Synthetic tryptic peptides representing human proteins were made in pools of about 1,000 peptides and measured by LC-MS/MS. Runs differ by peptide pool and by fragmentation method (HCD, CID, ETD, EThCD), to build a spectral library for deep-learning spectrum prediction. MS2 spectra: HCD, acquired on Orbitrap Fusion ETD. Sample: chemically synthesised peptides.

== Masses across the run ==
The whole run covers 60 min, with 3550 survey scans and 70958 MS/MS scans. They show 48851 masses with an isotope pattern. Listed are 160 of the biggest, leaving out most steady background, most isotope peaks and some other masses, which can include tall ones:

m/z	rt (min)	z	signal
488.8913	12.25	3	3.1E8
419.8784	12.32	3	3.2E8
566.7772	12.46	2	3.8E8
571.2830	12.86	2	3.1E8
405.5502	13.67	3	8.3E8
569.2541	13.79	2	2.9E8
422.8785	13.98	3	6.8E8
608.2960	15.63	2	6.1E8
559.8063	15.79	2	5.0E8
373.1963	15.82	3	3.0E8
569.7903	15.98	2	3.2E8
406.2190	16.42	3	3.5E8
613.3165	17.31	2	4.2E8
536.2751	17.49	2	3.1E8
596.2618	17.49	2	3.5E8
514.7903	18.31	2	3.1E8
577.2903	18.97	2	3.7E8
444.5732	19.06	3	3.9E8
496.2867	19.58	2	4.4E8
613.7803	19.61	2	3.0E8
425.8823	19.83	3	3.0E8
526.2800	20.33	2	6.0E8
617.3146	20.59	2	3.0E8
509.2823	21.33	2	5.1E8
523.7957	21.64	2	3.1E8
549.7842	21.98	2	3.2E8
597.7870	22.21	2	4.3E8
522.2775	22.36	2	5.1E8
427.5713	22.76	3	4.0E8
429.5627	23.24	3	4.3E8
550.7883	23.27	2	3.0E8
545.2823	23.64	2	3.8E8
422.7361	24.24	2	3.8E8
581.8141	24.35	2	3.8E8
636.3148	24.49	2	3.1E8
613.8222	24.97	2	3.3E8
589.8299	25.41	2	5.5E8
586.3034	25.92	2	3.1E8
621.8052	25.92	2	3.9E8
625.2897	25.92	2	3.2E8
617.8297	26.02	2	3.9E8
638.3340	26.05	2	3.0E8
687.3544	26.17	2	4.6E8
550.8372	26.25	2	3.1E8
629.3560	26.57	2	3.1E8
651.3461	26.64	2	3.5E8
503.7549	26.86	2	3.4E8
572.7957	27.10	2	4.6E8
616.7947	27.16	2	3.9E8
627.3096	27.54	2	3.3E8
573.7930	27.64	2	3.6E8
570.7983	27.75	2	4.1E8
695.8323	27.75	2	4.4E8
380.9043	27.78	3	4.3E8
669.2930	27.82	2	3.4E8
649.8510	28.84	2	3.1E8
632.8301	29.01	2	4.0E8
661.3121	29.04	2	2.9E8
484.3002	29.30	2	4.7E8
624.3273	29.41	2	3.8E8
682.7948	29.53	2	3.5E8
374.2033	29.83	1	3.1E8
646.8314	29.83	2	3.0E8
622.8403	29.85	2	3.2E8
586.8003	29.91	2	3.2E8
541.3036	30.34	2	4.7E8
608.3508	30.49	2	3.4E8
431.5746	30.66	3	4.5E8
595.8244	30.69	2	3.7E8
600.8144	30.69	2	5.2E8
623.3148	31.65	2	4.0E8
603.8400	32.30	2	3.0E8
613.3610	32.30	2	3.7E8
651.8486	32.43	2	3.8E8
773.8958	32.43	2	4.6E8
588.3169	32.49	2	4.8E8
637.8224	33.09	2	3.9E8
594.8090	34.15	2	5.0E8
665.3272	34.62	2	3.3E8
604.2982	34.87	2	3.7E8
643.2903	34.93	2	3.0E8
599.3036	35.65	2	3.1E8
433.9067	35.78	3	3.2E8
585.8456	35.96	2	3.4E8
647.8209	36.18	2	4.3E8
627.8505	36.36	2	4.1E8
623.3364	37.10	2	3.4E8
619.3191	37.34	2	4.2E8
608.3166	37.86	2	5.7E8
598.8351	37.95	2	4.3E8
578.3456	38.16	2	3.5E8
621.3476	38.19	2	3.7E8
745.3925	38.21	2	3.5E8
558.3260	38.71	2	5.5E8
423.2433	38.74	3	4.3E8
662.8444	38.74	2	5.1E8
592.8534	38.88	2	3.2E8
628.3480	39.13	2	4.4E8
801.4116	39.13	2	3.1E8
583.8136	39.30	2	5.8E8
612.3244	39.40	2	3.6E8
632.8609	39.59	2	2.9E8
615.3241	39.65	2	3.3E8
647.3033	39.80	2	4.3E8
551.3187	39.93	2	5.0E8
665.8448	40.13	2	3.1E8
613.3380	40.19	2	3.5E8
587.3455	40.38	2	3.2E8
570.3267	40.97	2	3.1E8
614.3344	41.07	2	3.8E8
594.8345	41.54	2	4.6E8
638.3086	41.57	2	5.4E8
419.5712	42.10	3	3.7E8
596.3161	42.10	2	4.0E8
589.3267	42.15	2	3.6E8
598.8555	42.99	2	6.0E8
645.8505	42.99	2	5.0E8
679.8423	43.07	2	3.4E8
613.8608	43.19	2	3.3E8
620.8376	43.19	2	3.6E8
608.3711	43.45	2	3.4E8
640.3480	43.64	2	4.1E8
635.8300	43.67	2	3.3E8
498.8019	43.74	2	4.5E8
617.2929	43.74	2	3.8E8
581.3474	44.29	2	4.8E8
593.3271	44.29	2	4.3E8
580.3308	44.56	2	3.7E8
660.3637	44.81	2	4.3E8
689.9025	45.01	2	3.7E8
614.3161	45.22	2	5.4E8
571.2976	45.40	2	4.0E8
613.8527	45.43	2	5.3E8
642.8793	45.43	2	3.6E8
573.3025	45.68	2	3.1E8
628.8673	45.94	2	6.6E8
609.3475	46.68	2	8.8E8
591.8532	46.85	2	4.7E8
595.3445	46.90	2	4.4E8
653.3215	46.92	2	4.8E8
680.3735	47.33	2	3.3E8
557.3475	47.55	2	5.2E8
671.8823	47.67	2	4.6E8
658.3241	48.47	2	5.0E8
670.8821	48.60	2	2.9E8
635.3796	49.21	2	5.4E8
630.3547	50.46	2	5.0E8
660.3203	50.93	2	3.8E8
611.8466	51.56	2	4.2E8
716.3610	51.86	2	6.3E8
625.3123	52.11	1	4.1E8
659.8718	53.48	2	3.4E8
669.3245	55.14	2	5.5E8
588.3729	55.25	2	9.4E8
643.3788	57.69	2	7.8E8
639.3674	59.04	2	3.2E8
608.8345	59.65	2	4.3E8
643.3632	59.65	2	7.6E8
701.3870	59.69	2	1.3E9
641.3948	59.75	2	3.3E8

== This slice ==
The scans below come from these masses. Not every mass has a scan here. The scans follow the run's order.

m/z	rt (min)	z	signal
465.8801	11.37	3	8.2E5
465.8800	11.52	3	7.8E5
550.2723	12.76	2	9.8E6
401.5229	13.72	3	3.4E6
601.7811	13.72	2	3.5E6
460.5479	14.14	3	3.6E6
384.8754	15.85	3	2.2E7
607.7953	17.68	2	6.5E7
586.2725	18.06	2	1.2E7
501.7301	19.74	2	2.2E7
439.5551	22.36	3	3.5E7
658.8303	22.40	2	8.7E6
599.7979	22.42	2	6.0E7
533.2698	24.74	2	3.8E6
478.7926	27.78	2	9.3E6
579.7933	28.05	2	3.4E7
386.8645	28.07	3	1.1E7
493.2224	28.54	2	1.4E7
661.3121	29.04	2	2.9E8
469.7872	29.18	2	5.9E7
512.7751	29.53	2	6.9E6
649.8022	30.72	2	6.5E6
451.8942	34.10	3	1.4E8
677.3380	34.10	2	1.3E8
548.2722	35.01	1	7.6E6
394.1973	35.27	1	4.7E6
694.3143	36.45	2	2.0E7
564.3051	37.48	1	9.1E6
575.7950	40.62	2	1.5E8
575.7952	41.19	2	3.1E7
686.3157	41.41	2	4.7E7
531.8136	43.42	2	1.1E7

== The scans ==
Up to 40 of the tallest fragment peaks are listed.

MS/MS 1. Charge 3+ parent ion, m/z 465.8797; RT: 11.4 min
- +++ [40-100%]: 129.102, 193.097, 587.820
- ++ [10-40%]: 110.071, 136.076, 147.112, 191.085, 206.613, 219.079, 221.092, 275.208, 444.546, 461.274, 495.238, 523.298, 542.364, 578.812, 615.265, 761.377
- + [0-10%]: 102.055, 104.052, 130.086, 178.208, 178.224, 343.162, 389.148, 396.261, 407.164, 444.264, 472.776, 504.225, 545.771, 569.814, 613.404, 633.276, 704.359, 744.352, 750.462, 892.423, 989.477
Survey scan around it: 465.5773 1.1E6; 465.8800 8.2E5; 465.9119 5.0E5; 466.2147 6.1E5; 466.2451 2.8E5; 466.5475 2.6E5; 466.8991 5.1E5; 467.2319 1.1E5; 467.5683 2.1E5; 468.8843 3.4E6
Best hit: M[Oxidation]ASTPMGNEGEKK (99%)
Ion assignments:
mz,ion
129.10,y1-18
495.24,y9^2+
444.55,prec-64^3+
147.11,y1
761.38,y7
191.09,a2
275.21,y2
219.08,b2
461.27,y4
504.23,b5
343.16,b4-64
130.09,y1-17
104.05,immonium M
989.48,y9
892.42,y8
744.35,y7-17
102.06,immonium E
704.36,y6
389.15,b4-18
407.16,b4
545.77,y10^2+

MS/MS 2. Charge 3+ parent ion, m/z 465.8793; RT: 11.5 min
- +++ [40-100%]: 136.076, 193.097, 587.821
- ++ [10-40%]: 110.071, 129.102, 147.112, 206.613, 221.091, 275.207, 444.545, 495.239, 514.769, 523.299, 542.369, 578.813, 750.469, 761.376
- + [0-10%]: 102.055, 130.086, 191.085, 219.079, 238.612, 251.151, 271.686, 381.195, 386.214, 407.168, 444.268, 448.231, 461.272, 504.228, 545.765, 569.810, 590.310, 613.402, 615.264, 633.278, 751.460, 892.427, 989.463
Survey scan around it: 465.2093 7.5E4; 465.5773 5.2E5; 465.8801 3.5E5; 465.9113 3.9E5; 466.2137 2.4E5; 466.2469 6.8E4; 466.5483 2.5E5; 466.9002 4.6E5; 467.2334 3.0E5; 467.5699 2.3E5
Same precursor as scan 1 and at about the same time. Recurring here: that scan's y1, y2, y4, y7, y8, y9, y9^2+ and y10^2+.
Best hit: M[Oxidation]ASTPMGNEGEKK (99%)
Ion assignments:
mz,ion
495.24,y9^2+
129.10,y1-18
444.55,prec-64^3+
761.38,y7
147.11,y1
275.21,y2
219.08,b2
461.27,y4
191.09,a2
590.31,y5
130.09,y1-17
102.06,immonium E
892.43,y8
989.46,y9
407.17,b4
545.77,y10^2+
381.20,y7^2+

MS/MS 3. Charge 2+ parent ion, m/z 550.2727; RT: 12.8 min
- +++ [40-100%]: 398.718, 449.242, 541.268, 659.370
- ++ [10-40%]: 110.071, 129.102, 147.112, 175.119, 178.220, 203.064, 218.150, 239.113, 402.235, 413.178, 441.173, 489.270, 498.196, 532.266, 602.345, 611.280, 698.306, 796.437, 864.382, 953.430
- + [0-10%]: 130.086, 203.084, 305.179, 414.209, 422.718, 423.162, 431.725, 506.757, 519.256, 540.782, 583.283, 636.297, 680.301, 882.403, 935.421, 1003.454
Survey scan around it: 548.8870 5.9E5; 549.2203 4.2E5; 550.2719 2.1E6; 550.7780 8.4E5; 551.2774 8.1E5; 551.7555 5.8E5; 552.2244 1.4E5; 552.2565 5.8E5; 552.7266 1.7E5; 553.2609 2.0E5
Best hit: SDTHGLSPSAK (99%)
Ion assignments:
mz,ion
659.37,y7
449.24,y9^2+
398.72,y8^2+
541.27,prec-18^2+
129.10,y1-18
698.31,b7
147.11,y1
489.27,y5
402.24,y4
413.18,a4
110.07,immonium H
796.44,y8
611.28,b6
441.17,b4
239.11,int. TH
218.15,y2
498.20,b5
864.38,b9-18
953.43,b10
602.35,y6
203.06,b2
130.09,y1-17
506.76,y10^2+
882.40,b9
680.30,b7-18
935.42,b10-18
423.16,b4-18
305.18,y3
583.28,a6

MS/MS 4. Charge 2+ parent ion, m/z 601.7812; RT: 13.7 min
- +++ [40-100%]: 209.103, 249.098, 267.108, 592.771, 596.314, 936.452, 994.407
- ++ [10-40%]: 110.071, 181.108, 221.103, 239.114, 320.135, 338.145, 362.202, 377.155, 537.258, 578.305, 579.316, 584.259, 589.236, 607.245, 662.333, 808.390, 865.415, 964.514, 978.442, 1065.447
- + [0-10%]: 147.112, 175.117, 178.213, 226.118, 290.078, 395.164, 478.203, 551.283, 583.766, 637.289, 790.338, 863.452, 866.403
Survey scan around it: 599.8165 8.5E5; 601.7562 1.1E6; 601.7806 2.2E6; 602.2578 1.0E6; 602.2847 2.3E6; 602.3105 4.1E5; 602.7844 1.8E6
Best hit: EHAGPDPHSQK (99%)
Ion assignments:
mz,ion
596.31,y5
592.77,prec-18^2+
267.11,b2
936.45,y9
209.10,int. HA
249.10,b2-18
865.42,y8
607.25,b6
110.07,immonium H
338.15,b3
239.11,a2
589.24,b6-18
362.20,y3
320.14,b3-18
537.26,y10^2+
181.11,int. HA-28
808.39,y7
578.31,y5-18
377.16,b4-18
226.12,int. AGP
395.16,b4
147.11,y1

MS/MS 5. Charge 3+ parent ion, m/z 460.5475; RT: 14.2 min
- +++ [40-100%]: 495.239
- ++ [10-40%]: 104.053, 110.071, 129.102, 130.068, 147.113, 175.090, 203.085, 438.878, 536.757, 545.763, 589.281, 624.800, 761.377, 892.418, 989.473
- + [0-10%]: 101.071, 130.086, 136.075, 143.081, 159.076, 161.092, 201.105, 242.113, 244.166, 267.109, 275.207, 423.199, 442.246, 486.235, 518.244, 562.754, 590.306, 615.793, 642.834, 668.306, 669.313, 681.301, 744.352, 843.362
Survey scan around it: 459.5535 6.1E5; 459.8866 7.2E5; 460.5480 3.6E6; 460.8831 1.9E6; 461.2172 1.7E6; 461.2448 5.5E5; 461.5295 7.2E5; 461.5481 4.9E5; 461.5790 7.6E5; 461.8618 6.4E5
Against scan 2, the neutral mass is about 16.00 Da lighter. Recurring here: that scan's y1, y2, y7, y8, y9, y9^2+ and y10^2+. Moved by the same mass: that scan's b2 to 203.09.
Best hit: MASTPMGNEGEKK (99%)
Ion assignments:
mz,ion
495.24,y9^2+
104.05,immonium M
989.47,y9
175.09,a2
761.38,y7
129.10,y1-18
624.80,y12^2+
536.76,y10-18^2+
203.09,b2
892.42,y8
545.76,y10^2+
147.11,y1
589.28,y11^2+
275.21,y2
744.35,y7-17
486.24,y9-18^2+
130.09,y1-17
159.08,int. AS
615.79,y12-18^2+

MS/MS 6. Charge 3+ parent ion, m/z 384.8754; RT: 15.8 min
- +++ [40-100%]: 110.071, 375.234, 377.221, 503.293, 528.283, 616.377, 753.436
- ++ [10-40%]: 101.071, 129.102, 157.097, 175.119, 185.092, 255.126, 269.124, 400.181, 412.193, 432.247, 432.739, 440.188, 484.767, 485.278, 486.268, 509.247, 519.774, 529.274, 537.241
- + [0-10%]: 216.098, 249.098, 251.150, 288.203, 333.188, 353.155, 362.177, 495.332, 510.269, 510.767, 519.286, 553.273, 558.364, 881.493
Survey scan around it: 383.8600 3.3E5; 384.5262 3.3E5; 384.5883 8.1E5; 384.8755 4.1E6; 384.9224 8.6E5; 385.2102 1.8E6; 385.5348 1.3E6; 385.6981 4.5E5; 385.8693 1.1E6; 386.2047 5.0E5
Best hit: PSSQHLQSLR (99%)
Ion assignments:
mz,ion
503.29,y4
616.38,y5
528.28,y9^2+
753.44,y6
377.22,y6^2+
110.07,immonium H
375.23,y3
175.12,y1
432.74,y7-17^2+
537.24,b5
432.25,y7-18^2+
484.77,y8^2+
157.10,a2
101.07,immonium Q
486.27,y4-17
440.19,int. SSQH
269.12,b5^2+
519.77,y9-17^2+
485.28,y4-18
400.18,b4
185.09,b2
509.25,a5
881.49,y7
251.15,int. HL
353.16,int. SQH
216.10,int. SQ
288.20,y2

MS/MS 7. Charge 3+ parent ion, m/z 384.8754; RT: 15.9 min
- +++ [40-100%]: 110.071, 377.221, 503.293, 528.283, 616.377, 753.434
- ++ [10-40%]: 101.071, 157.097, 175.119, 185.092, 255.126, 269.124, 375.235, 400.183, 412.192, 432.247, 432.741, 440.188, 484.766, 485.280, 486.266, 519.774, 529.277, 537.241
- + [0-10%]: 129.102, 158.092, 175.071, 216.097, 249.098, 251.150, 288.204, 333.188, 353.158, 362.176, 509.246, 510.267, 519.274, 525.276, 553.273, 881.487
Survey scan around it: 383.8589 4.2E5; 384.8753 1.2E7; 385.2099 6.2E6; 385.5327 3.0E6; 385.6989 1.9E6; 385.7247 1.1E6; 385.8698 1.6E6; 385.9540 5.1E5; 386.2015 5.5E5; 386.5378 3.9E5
Same precursor as scan 6 and at about the same time. The peaks in common include that scan's y3, y4, y5, y6, y6^2+, y7, y8^2+ and y9^2+.
Best hit: PSSQHLQSLR (99%)
Ion assignments:
mz,ion
503.29,y4
616.38,y5
528.28,y9^2+
753.43,y6
377.22,y6^2+
110.07,immonium H
375.24,y3
175.12,y1
432.25,y7-18^2+
432.74,y7-17^2+
537.24,b5
157.10,a2
484.77,y8^2+
101.07,immonium Q
486.27,y4-17
269.12,b5^2+
440.19,int. SSQH
485.28,y4-18
519.77,y9-17^2+
400.18,b4
185.09,b2
519.27,y9-18^2+
509.25,a5
288.20,y2
216.10,int. SQ
881.49,y7
175.07,int. SS
251.15,int. HL
158.09,y1-17
353.16,int. SQH

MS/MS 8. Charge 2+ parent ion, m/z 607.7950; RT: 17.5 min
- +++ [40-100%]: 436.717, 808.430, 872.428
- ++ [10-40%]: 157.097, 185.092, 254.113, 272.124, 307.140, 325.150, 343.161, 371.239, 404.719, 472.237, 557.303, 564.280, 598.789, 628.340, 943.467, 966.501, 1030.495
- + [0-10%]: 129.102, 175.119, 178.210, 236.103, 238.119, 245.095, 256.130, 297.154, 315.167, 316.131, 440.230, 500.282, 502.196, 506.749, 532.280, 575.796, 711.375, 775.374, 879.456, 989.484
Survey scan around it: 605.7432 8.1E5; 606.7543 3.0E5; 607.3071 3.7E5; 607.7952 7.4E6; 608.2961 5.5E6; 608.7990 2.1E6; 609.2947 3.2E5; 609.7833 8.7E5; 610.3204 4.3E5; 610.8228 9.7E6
Best hit: SPSAPM[Oxidation]AGEPVR (99%)
Ion assignments:
mz,ion
872.43,y8
436.72,y8^2+
808.43,y8-64
325.15,b4-18
254.11,b3-18
564.28,y11^2+
1030.50,y10
343.16,b4
185.09,b2
157.10,a2
272.12,b3
598.79,prec-18^2+
943.47,y9
371.24,y3
628.34,y6
472.24,y9^2+
557.30,y5
404.72,y8-64^2+
966.50,y10-64
575.80,prec-64^2+
775.37,y7
315.17,a4
175.12,y1
879.46,y9-64
238.12,int. PSA-18
245.10,int. PM[Oxidation]
256.13,int. PSA
711.38,y7-64
506.75,y10-18^2+
532.28,y11-64^2+
440.23,y9-64^2+
500.28,y4
316.13,int. APM[Oxidation]
502.20,int. PM[Oxidation]AGE

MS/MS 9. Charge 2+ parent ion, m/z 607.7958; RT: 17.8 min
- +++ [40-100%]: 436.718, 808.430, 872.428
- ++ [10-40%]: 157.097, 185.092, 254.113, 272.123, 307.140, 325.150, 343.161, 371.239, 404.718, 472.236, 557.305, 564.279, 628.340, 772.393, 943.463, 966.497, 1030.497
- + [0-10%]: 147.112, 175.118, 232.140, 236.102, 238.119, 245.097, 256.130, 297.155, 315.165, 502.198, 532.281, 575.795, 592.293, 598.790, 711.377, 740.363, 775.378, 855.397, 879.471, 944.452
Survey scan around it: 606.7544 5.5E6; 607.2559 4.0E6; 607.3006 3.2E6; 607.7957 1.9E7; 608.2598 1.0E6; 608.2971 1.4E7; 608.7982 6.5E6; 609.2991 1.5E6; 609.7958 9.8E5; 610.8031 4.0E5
The same precursor as scan 8 and at about the same time. The peaks in common include scan 8's y6, y7, y8, y8^2+, y9, y9^2+, y10 and y11^2+.
Best hit: SPSAPM[Oxidation]AGEPVR (99%)
Ion assignments:
mz,ion
872.43,y8
436.72,y8^2+
808.43,y8-64
325.15,b4-18
254.11,b3-18
1030.50,y10
185.09,b2
943.46,y9
564.28,y11^2+
343.16,b4
157.10,a2
272.12,b3
628.34,y6
371.24,y3
404.72,y8-64^2+
557.31,y5
966.50,y10-64
472.24,y9^2+
775.38,y7
598.79,prec-18^2+
575.80,prec-64^2+
315.17,a4
879.47,y9-64
175.12,y1
245.10,int. PM[Oxidation]
944.45,y9 isotope
238.12,int. PSA-18
711.38,y7-64
256.13,int. PSA
855.40,y8-17
532.28,y11-64^2+
502.20,int. PM[Oxidation]AGE

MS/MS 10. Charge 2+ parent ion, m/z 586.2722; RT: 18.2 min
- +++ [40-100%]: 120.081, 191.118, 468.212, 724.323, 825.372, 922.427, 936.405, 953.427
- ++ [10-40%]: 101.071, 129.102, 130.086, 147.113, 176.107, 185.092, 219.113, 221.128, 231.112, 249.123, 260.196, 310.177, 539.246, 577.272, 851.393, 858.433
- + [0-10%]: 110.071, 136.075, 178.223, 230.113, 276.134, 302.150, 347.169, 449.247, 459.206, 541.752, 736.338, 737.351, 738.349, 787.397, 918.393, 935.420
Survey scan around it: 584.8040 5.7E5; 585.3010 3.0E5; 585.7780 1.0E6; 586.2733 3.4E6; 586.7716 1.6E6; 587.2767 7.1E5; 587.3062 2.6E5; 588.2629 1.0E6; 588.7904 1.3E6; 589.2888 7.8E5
Best hit: AFQTGQNDYK (99%)
Ion assignments:
mz,ion
825.37,y7
120.08,immonium F
191.12,a2
936.41,y8-17
724.32,y6
468.21,y8-18^2+
953.43,y8
219.11,b2
310.18,y2
147.11,y1
129.10,y1-18
101.07,immonium Q
577.27,prec-18^2+
539.25,y4
130.09,y1-17
230.11,int. QT
935.42,y8-18
541.75,y9-18^2+
347.17,b3
276.13,int. FQ
136.08,immonium Y

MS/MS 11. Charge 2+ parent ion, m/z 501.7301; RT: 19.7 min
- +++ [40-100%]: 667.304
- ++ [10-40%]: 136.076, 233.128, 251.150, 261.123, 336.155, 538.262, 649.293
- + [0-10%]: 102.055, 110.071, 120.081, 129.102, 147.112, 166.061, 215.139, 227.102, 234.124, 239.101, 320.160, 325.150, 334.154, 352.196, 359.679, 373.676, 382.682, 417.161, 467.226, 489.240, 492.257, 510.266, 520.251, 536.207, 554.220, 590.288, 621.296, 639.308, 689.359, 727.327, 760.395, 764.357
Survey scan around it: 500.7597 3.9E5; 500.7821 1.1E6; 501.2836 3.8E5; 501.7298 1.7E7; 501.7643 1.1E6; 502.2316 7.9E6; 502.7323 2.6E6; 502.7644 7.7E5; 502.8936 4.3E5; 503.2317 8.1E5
Best hit: IHTDAEPYG (99%)
Ion assignments:
mz,ion
667.30,b6
336.16,y3
649.29,b6-18
233.13,int. PY-28
538.26,b5
251.15,b2
136.08,immonium Y
261.12,int. PY
239.10,y2
382.68,b7^2+
639.31,a6
764.36,b7
334.15,b6^2+
227.10,int. EP
352.20,b3
467.23,b4
520.25,b5-18
110.07,immonium H
102.06,immonium E
325.15,b6-18^2+
510.27,a5
417.16,int. TDAE
373.68,b7-18^2+

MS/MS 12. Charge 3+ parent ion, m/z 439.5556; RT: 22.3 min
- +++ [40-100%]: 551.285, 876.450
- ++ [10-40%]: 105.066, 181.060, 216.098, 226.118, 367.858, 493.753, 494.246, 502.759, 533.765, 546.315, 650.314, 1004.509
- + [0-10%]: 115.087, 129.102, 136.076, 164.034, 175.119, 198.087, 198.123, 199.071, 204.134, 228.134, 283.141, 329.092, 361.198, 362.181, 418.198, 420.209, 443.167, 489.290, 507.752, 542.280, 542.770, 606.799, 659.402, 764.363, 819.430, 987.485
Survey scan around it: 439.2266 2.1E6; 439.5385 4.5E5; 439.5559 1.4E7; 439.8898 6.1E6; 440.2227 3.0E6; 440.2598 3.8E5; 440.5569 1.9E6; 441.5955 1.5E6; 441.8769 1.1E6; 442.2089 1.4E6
Best hit: SQPQGC[Carbamidomethyl]LGKWR (99%)
Ion assignments:
mz,ion
551.29,y9^2+
876.45,y7
494.25,y8-17^2+
216.10,b2
367.86,y9^3+
226.12,int. QP
546.32,y4
1004.51,y8
502.76,y8^2+
659.40,y5
175.12,y1
361.20,y2
198.12,int. QP-28
199.07,b2-17
819.43,y6
606.80,y10-17^2+
987.49,y8-17
542.77,y9-17^2+
443.17,int. PQGC[Carbamidomethyl]
283.14,int. PQG
489.29,y3
198.09,b2-18

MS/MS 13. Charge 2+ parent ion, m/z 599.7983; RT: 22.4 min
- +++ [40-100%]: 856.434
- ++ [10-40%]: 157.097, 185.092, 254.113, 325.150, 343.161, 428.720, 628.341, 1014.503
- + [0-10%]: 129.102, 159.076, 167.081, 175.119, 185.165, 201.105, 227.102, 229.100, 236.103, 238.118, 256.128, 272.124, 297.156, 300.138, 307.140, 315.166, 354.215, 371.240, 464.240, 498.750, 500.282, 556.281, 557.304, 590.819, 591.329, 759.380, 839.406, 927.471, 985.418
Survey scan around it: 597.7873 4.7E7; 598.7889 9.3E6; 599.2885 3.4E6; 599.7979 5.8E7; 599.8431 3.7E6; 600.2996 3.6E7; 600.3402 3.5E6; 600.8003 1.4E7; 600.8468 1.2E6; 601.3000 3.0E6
Against scan 8, this peptide measures about 15.99 Da lighter. The peaks in common include scan 8's b2, b3, b4, y1, y3, y4, y5 and y6. Shifted by that mass, divided by the ion's charge: that scan's y7 to 759.38, y8 to 856.43, y8^2+ to 428.72, y9 to 927.47, y9^2+ to 464.24.
Best hit: SPSAPMAGEPVR (99%)
Ion assignments:
mz,ion
856.43,y8
428.72,y8^2+
325.15,b4-18
1014.50,y10
254.11,b3-18
185.09,b2
628.34,y6
343.16,b4
157.10,a2
759.38,y7
927.47,y9
272.12,b3
557.30,y5
371.24,y3
556.28,y11^2+
315.17,a4
464.24,y9^2+
238.12,int. PSA-18
256.13,int. PSA
201.11,int. PM-28
229.10,int. PM
498.75,y10-18^2+
175.12,y1
300.14,int. APM
354.22,y3-17
839.41,y8-17
159.08,int. SA
167.08,b2-18
500.28,y4
227.10,int. EP

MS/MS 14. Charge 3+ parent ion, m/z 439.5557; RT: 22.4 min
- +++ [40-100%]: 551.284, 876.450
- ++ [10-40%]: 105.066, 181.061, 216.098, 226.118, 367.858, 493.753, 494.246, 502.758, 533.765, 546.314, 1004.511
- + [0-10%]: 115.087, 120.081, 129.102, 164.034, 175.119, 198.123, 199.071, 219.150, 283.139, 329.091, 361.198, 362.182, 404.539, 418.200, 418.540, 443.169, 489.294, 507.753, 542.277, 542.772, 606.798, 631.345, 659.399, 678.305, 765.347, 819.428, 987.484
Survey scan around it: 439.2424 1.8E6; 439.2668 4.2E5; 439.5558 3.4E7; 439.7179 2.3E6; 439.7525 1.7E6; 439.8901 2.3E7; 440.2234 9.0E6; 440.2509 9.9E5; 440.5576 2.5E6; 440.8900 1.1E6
Same precursor as scan 12 and at about the same time. The peaks in common include scan 12's y4, y5, y6, y7, y8, y8^2+, y9^2+ and y9^3+.
Best hit: SQPQGC[Carbamidomethyl]LGKWR (99%)
Ion assignments:
mz,ion
551.28,y9^2+
876.45,y7
216.10,b2
494.25,y8-17^2+
367.86,y9^3+
226.12,int. QP
546.31,y4
1004.51,y8
502.76,y8^2+
659.40,y5
361.20,y2
198.12,int. QP-28
542.77,y9-17^2+
175.12,y1
606.80,y10-17^2+
987.48,y8-17
199.07,b2-17
443.17,int. PQGC[Carbamidomethyl]
819.43,y6
283.14,int. PQG
489.29,y3

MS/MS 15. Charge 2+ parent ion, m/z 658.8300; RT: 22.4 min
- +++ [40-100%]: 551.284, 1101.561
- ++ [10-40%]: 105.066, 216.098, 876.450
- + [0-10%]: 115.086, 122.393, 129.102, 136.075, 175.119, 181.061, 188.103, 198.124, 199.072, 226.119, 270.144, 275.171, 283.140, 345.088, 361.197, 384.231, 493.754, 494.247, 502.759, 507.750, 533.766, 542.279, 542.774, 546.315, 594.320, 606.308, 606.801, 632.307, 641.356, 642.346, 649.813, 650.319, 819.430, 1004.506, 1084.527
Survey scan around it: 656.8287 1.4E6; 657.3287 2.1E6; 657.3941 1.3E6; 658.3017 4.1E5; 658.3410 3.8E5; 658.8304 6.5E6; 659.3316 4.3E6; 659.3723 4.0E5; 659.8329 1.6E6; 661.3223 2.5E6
Same neutral mass as scan 14, in a different charge state and at about the same time. The peaks in common include scan 14's y1, y2, y4, y6, y7, y8, y8^2+ and y9^2+.
Best hit: SQPQGC[Carbamidomethyl]LGKWR (99%)
Ion assignments:
mz,ion
551.28,y9^2+
1101.56,y9
876.45,y7
216.10,b2
226.12,int. QP
1004.51,y8
606.80,y10-17^2+
546.32,y4
502.76,y8^2+
494.25,y8-17^2+
175.12,y1
199.07,b2-17
361.20,y2
542.77,y9-17^2+
1084.53,y9-17
650.32,prec-17^2+
819.43,y6
198.12,int. QP-28
283.14,int. PQG
188.10,a2

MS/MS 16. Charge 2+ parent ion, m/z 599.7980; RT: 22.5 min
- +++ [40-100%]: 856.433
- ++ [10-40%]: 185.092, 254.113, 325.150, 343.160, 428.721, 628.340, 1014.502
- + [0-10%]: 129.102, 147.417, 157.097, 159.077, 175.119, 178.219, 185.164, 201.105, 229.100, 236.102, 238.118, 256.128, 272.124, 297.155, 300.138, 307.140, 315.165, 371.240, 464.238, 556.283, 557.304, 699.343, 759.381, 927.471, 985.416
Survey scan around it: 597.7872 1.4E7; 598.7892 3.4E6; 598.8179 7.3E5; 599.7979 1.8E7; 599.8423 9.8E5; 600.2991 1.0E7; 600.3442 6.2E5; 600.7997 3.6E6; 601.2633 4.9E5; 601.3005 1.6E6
The same precursor as scan 13 and at about the same time. Recurring here: that scan's y6, y7, y8, y8^2+, y9, y9^2+, y10 and y11^2+.
Best hit: SPSAPMAGEPVR (99%)
Ion assignments:
mz,ion
856.43,y8
428.72,y8^2+
325.15,b4-18
1014.50,y10
254.11,b3-18
185.09,b2
628.34,y6
343.16,b4
557.30,y5
157.10,a2
927.47,y9
759.38,y7
272.12,b3
556.28,y11^2+
371.24,y3
315.17,a4
256.13,int. PSA
238.12,int. PSA-18
464.24,y9^2+
201.11,int. PM-28
175.12,y1
229.10,int. PM
300.14,int. APM
159.08,int. SA

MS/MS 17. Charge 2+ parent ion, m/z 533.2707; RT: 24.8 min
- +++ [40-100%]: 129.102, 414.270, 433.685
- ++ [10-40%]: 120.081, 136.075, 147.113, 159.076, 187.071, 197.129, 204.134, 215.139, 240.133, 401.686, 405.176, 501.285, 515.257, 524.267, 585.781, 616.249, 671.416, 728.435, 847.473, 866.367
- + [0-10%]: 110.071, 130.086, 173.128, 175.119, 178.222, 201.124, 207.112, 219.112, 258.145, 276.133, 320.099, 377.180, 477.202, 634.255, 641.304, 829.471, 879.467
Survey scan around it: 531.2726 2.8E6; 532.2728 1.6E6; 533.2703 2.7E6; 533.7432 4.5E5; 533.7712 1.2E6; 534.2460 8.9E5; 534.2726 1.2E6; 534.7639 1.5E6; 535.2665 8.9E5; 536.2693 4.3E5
Best hit: unknown

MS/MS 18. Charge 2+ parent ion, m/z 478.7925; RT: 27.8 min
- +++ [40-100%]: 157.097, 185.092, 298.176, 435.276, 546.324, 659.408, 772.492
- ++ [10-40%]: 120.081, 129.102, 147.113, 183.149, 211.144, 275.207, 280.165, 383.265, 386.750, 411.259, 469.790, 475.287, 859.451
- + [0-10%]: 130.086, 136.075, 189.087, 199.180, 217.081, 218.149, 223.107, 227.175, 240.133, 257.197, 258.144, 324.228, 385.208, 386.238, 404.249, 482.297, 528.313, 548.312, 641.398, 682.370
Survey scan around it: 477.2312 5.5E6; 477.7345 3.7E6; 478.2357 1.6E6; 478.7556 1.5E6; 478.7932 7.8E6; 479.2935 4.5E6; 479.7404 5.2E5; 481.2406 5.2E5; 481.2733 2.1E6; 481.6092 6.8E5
Best hit: SPLLAAEKK (99%)
Ion assignments:
mz,ion
659.41,y6
546.32,y5
435.28,y8^2+
772.49,y7
298.18,b3
157.10,a2
185.09,b2
129.10,y1-18
275.21,y2
475.29,y4
147.11,y1
183.15,int. PL-28
211.14,int. PL
411.26,b4
383.27,a4
386.75,y7^2+
280.17,b3-18
469.79,prec-18^2+
240.13,int. EK-18
199.18,int. LL-28
130.09,y1-17
482.30,b5
385.21,int. LAAE
404.25,y3
682.37,b7
324.23,int. PLL
258.14,int. EK
227.18,int. LL
528.31,y5-18
257.20,y2-18
386.24,y3-18
641.40,y6-18

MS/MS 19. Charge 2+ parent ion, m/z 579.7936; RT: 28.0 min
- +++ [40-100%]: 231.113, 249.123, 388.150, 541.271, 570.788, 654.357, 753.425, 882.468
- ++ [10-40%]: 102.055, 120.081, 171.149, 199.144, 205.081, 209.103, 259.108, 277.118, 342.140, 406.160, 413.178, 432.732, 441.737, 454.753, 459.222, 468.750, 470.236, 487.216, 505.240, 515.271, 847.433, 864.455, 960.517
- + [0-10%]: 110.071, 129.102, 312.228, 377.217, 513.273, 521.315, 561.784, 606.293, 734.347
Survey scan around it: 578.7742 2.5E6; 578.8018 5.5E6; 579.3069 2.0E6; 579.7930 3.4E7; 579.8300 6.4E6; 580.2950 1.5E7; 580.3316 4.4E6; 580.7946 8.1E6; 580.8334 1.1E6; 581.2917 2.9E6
Best hit: EFEVLKAHAD (99%)
Ion assignments:
mz,ion
570.79,prec-18^2+
654.36,y6
249.12,a2
541.27,y5
882.47,y8
753.43,y7
388.15,b3-18
259.11,b2-18
277.12,b2
406.16,b3
468.75,b8-18^2+
515.27,y9^2+
342.14,y3
487.22,b4-18
413.18,y4
441.74,y8^2+
102.06,a1
432.73,y8-18^2+
120.08,immonium F
205.08,y2
209.10,int. AH
864.46,y8-18
377.22,y7^2+
513.27,b9^2+
110.07,immonium H

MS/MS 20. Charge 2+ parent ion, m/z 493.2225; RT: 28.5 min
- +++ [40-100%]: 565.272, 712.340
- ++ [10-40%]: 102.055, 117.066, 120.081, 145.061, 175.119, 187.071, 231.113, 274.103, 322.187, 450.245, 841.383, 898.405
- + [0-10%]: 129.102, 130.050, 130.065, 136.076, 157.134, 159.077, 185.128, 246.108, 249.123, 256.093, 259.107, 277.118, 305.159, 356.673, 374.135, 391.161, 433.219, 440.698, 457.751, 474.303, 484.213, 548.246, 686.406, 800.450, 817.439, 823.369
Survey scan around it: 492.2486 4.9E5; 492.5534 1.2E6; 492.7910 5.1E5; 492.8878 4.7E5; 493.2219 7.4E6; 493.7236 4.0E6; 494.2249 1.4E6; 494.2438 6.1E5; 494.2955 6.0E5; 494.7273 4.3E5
Best hit: SGEFDQFR (99%)
Ion assignments:
mz,ion
712.34,y5
565.27,y4
145.06,b2
450.25,y3
274.10,b3
102.06,immonium E
841.38,y6
322.19,y2
898.41,y7
117.07,a2
175.12,y1
120.08,immonium F
187.07,int. GE
548.25,y4-17
433.22,y3-17
823.37,y6-18
356.67,y5^2+
256.09,b3-18
246.11,a3
259.11,int. EF-18
159.08,int. GE-28
391.16,int. FDQ
249.12,int. EF-28
277.12,int. EF
305.16,y2-17
484.21,prec-18^2+
440.70,y7-18^2+

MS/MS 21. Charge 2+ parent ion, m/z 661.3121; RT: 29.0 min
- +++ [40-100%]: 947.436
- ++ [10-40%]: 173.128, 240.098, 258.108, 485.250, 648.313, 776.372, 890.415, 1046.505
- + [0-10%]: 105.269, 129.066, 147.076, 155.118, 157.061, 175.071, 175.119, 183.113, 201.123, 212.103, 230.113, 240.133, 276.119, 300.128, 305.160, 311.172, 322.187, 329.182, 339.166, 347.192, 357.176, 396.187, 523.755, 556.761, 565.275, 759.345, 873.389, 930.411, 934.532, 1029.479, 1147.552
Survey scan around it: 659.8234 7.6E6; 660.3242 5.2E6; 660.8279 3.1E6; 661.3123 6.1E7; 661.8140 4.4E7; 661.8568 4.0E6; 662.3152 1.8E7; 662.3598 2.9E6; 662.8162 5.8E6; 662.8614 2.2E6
Best hit: SSTVGNQYYFR (99%)
Ion assignments:
mz,ion
947.44,y7
258.11,b3-18
1046.51,y8
890.42,y6
648.31,y4
173.13,int. TV-28
485.25,y3
776.37,y5
322.19,y2
357.18,b4-18
930.41,y7-17
276.12,b3
1147.55,y9
175.12,y1
201.12,int. TV
565.28,y9-18^2+
147.08,a2
175.07,b2
183.11,int. TV-18
523.76,y8^2+
759.35,y5-17
873.39,y6-17
305.16,y2-17
1029.48,y8-17
300.13,int. GNQ
157.06,b2-18

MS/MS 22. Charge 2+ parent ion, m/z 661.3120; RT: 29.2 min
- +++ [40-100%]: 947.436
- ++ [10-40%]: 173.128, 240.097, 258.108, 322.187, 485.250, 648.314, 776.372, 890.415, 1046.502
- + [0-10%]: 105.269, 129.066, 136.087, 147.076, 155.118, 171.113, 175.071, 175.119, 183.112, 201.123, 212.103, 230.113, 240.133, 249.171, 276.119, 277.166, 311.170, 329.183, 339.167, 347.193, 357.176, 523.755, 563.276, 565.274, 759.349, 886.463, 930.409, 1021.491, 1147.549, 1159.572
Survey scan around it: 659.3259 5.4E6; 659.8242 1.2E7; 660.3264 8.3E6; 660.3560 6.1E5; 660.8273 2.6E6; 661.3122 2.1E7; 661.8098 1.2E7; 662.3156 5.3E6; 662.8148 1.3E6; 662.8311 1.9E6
Same precursor as scan 21 and at about the same time. Recurring here: scan 21's y2, y3, y4, y5, y6, y7, y8 and y8^2+.
Best hit: SSTVGNQYYFR (99%)
Ion assignments:
mz,ion
947.44,y7
258.11,b3-18
1046.50,y8
648.31,y4
890.42,y6
173.13,int. TV-28
485.25,y3
776.37,y5
322.19,y2
357.18,b4-18
930.41,y7-17
175.12,y1
276.12,b3
565.27,y9-18^2+
201.12,int. TV
175.07,b2
147.08,a2
759.35,y5-17
183.11,int. TV-18
523.76,y8^2+

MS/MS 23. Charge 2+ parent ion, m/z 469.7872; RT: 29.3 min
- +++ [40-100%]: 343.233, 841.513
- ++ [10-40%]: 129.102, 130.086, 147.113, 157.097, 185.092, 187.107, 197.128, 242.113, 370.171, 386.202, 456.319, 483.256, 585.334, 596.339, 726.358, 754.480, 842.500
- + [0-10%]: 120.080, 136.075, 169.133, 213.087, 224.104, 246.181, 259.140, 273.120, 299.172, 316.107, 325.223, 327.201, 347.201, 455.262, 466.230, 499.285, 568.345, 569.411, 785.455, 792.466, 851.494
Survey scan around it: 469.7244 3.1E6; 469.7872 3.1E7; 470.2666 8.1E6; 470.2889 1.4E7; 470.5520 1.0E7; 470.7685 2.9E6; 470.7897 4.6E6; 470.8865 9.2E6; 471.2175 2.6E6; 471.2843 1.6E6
Best hit: PSGQLIPVK (99%)
Ion assignments:
mz,ion
343.23,y3
841.51,y8
754.48,y7
185.09,b2
596.34,b6
483.26,b5
147.11,y1
157.10,a2
370.17,b4
386.20,int. SGQL
130.09,y1-17
129.10,y1-18
242.11,b3
197.13,int. PV
456.32,y4
169.13,int. PV-28
568.35,a6
299.17,int. GQL
466.23,b5-17
224.10,b3-18
455.26,a5
246.18,y2
273.12,int. SGQ
792.47,b8
325.22,y3-18

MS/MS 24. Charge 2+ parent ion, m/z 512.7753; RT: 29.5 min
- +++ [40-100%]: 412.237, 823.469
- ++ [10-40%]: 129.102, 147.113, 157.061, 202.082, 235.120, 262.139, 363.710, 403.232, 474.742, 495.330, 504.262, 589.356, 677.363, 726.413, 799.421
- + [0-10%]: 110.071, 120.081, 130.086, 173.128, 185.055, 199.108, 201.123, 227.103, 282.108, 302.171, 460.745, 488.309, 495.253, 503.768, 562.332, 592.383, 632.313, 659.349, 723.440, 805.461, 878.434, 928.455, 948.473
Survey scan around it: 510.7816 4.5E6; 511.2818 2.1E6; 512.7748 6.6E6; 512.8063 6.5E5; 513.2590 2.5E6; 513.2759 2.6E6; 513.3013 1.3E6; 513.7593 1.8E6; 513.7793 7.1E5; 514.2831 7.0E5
Best hit: SNPHTLLDK (99%)
Ion assignments:
mz,ion
412.24,y7^2+
823.47,y7
202.08,b2
403.23,y7-18^2+
589.36,y5
363.71,y6^2+
726.41,y6
147.11,y1
504.26,prec-17^2+
235.12,int. PH
129.10,y1-18
677.36,int. PHTLLD
262.14,y2
503.77,prec-18^2+
130.09,y1-17
185.06,b2-17
805.46,y7-18
632.31,b6-18
488.31,y4
110.07,immonium H
562.33,int. PHTLL
878.43,b8
282.11,b3-17
460.75,y8-17^2+

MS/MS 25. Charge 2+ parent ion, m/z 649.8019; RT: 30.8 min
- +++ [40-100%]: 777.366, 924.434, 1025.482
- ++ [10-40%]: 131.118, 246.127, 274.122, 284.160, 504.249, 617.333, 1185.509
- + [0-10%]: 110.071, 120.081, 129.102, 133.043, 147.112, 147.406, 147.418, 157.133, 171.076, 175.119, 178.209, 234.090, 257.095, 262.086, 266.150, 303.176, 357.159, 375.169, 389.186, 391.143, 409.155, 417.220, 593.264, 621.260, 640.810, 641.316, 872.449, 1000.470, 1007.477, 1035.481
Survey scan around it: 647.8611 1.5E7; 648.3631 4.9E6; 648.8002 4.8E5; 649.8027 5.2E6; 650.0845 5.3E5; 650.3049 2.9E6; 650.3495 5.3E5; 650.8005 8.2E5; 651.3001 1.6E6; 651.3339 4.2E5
Best hit: IC[Carbamidomethyl]TFC[Carbamidomethyl]LSNQR (99%)
Ion assignments:
mz,ion
1025.48,y8
924.43,y7
777.37,y6
504.25,y4
274.12,b2
617.33,y5
1185.51,y9
246.13,a2
417.22,y3
375.17,b3
593.26,y9^2+
175.12,y1
262.09,int. C[Carbamidomethyl]T
409.16,int. C[Carbamidomethyl]TF
389.19,y6^2+
391.14,int. C[Carbamidomethyl]TF-18
133.04,immonium C(cam)
303.18,y2
357.16,b3-18
120.08,immonium F
234.09,int. C[Carbamidomethyl]T-28
1007.48,y8-18

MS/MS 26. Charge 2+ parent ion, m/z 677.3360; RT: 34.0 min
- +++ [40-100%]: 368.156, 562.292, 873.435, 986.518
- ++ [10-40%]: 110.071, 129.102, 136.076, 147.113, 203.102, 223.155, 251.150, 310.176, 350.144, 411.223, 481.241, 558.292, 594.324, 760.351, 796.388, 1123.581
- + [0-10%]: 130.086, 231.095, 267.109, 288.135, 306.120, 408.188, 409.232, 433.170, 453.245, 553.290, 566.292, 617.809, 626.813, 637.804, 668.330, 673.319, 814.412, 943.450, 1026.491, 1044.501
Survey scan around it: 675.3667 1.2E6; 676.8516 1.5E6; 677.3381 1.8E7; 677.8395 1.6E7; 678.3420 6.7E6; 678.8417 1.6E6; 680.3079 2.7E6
Best hit: TEHLLSDFTYK (99%)
Ion assignments:
mz,ion
562.29,y9^2+
873.44,y7
368.16,b3
986.52,y8
760.35,y6
110.07,immonium H
481.24,b4
310.18,y2
251.15,int. HL
558.29,y4
136.08,immonium Y
147.11,y1
223.16,int. HL-28
594.32,b5
1123.58,y9
796.39,b7
411.22,y3
203.10,a2
350.14,b3-18
129.10,y1-18
668.33,prec-18^2+
453.25,a4
1026.49,b9-18
673.32,y5
130.09,y1-17
943.45,b8
553.29,y9-18^2+
626.81,y10^2+
267.11,int. EH
1044.50,b9
617.81,y10-18^2+
231.10,b2

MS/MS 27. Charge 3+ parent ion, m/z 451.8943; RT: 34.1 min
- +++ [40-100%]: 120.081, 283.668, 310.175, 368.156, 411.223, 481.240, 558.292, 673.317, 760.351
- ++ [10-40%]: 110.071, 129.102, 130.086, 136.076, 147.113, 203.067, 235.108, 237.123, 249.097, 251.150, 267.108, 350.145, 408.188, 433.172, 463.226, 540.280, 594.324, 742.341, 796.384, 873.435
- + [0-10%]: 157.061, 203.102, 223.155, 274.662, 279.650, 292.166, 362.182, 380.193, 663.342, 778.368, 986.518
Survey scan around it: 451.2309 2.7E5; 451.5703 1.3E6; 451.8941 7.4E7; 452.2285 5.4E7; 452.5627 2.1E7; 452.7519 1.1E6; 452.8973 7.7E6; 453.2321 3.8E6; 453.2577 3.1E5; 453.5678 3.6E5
Same neutral mass as scan 26, at another charge and at about the same time. Shared peaks include scan 26's y1, y2, y3, y4, y5, y6, y7 and y8.
Best hit: TEHLLSDFTYK (99%)
Ion assignments:
mz,ion
368.16,b3
120.08,immonium F
411.22,y3
760.35,y6
481.24,b4
310.18,y2
558.29,y4
673.32,y5
147.11,y1
350.15,b3-18
796.38,b7
110.07,immonium H
267.11,int. EH
136.08,immonium Y
594.32,b5
742.34,y6-18
129.10,y1-18
130.09,y1-17
251.15,int. HL
203.07,int. SD
249.10,int. EH-18
463.23,b4-18
873.44,y7
540.28,y4-18
362.18,int. EHL-18
223.16,int. HL-28
778.37,b7-18
380.19,int. EHL
279.65,y4^2+
986.52,y8
292.17,y2-18
203.10,a2
663.34,b6-18

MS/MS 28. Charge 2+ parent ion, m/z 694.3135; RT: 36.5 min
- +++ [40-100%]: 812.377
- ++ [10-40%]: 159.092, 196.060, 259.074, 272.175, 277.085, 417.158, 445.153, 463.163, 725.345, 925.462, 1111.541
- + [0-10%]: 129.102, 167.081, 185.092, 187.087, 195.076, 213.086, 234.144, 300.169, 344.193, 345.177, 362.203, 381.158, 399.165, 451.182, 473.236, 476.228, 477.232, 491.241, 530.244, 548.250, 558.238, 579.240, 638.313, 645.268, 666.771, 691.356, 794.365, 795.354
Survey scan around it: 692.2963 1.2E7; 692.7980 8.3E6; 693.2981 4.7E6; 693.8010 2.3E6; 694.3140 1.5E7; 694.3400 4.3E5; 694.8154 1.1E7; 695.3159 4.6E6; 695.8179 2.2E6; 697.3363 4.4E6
Best hit: EM[Oxidation]WISSFEQSK (99%)
Ion assignments:
mz,ion
812.38,y7
1111.54,y9
445.15,b3-18
925.46,y8
159.09,immonium W
277.09,b2
259.07,b2-18
725.35,y6
463.16,b3
272.18,int. WI-28
213.09,b2-64
638.31,y5
362.20,y3
491.24,y4
234.14,y2
794.37,y7-18
345.18,y3-17
558.24,b4-18
344.19,y3-18
399.17,b3-64
473.24,y4-18
795.35,y7-17
300.17,int. WI
645.27,b5-18
451.18,int. SSFE
129.10,y1-18

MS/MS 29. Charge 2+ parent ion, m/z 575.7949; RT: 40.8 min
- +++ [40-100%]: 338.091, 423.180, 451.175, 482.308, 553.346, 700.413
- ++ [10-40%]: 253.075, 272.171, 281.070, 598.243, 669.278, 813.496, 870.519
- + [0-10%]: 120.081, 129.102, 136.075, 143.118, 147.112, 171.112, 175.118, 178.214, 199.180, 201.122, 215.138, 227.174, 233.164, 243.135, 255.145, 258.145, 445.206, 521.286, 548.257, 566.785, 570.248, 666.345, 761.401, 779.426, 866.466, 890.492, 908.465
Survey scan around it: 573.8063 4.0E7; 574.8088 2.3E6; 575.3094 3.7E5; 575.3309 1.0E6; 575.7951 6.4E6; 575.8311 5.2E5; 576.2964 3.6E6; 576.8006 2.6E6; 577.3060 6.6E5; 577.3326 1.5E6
Best hit: C[Pyro-carbamidomethyl]HGIFAPLPR (75%); none of these (25%)
Ion assignments:
mz,ion
700.41,y6
338.09,b3
423.18,a4
482.31,y4
451.18,b4
553.35,y5
870.52,y8
281.07,b2
598.24,b5
253.08,a2
669.28,b6
813.50,y7
272.17,y2
120.08,immonium F
566.79,prec-18^2+
570.25,a5
255.15,y2-17
143.12,int. GI-28
171.11,int. GI
175.12,y1

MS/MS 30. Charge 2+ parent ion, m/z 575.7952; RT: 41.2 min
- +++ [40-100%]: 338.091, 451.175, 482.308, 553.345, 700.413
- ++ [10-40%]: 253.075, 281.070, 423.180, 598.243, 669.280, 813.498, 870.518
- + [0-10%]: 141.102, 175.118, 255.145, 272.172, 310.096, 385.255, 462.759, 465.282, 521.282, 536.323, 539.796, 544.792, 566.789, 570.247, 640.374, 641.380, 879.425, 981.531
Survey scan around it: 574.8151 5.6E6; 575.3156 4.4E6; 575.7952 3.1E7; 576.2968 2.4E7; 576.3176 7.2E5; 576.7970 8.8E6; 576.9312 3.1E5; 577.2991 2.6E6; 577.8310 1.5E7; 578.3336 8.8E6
Best hit: C[Pyro-carbamidomethyl]HGIFAPLPR (75%); none of these (25%)
Ion assignments:
mz,ion
700.41,y6
338.09,b3
482.31,y4
451.18,b4
553.35,y5
423.18,a4
870.52,y8
281.07,b2
598.24,b5
253.08,a2
813.50,y7
669.28,b6
272.17,y2
566.79,prec-18^2+
570.25,a5
255.15,y2-17
175.12,y1
310.10,a3
385.26,y3
536.32,y5-17
465.28,y4-17
879.43,b8

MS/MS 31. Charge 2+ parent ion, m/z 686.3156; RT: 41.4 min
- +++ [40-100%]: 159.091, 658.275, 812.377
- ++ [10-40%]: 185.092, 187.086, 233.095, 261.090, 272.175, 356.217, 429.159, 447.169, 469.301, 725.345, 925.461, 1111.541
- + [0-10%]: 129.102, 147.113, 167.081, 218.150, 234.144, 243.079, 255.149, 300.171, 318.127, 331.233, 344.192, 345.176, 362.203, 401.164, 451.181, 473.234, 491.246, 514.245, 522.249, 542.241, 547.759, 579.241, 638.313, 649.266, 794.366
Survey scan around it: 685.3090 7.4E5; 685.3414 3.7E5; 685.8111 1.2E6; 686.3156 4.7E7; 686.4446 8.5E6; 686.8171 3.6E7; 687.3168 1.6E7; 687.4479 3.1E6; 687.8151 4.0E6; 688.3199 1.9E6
Compared with scan 28, this peptide measures about 16.00 Da lighter. Shared peaks include scan 28's y2, y3, y4, y5, y6, y7, y8 and y9. Shifted by that mass: scan 28's b2 to 261.09, b3 to 447.17.
Best hit: EMWISSFEQSK (99%)
Ion assignments:
mz,ion
812.38,y7
159.09,immonium W
925.46,y8
429.16,b3-18
233.10,a2
1111.54,y9
725.35,y6
272.18,int. WI-28
447.17,b3
261.09,b2
638.31,y5
362.20,y3
491.25,y4
234.14,y2
147.11,y1
794.37,y7-18
345.18,y3-17
129.10,y1-18
547.76,y9-17^2+
300.17,int. WI
344.19,y3-18
451.18,int. SSFE
318.13,int. MW
243.08,b2-18
542.24,b4-18
473.23,y4-18

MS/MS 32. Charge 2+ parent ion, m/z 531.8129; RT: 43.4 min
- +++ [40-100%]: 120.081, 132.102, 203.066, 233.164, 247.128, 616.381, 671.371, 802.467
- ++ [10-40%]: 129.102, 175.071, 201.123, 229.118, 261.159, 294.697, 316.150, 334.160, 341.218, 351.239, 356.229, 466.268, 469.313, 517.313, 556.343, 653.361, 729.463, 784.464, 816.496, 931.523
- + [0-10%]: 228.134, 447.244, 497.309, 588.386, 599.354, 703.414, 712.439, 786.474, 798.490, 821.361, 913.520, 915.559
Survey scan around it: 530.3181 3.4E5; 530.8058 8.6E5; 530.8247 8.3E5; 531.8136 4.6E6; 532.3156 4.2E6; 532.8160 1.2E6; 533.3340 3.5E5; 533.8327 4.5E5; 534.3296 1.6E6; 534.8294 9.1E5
Best hit: FIKQVLSDL (99%)
Ion assignments:
mz,ion
233.16,a2
802.47,y7
247.13,y2
132.10,y1
616.38,b5
120.08,immonium F
203.07,int. SD
931.52,b8
729.46,b6
469.31,int. IKQV
201.12,int. LS
517.31,b4
334.16,y3
261.16,b2
356.23,b6-18^2+
816.50,b7
316.15,y3-18
229.12,y2-18
466.27,b8^2+
341.22,int. QVL
175.07,int. SD-28
599.35,b5-17
228.13,int. QV
588.39,a5
447.24,y4
712.44,b6-17
913.52,b8-18
798.49,b7-18

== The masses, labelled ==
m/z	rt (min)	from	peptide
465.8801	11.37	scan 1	M[Oxidation]ASTPMGNEGEKK
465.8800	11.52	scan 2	M[Oxidation]ASTPMGNEGEKK
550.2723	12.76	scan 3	SDTHGLSPSAK
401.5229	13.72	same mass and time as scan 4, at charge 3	EHAGPDPHSQK
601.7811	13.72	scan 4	EHAGPDPHSQK
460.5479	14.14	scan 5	MASTPMGNEGEKK
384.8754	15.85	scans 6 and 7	PSSQHLQSLR
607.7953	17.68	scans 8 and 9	SPSAPM[Oxidation]AGEPVR
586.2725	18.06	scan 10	AFQTGQNDYK
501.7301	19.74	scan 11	IHTDAEPYG
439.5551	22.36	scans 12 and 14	SQPQGC[Carbamidomethyl]LGKWR
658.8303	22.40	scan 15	SQPQGC[Carbamidomethyl]LGKWR
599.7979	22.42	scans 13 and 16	SPSAPMAGEPVR
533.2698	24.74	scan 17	no label
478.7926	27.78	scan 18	SPLLAAEKK
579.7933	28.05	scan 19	EFEVLKAHAD
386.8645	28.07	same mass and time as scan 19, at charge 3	EFEVLKAHAD
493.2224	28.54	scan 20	SGEFDQFR
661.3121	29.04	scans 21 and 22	SSTVGNQYYFR
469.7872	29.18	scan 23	PSGQLIPVK
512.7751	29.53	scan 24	SNPHTLLDK
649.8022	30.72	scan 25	IC[Carbamidomethyl]TFC[Carbamidomethyl]LSNQR
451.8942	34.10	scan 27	TEHLLSDFTYK
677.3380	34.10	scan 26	TEHLLSDFTYK
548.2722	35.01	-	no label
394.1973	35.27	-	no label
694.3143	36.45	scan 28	EM[Oxidation]WISSFEQSK
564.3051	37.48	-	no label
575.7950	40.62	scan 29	C[Pyro-carbamidomethyl]HGIFAPLPR (uncertain)
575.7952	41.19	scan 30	C[Pyro-carbamidomethyl]HGIFAPLPR (uncertain)
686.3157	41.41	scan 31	EMWISSFEQSK
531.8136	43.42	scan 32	FIKQVLSDL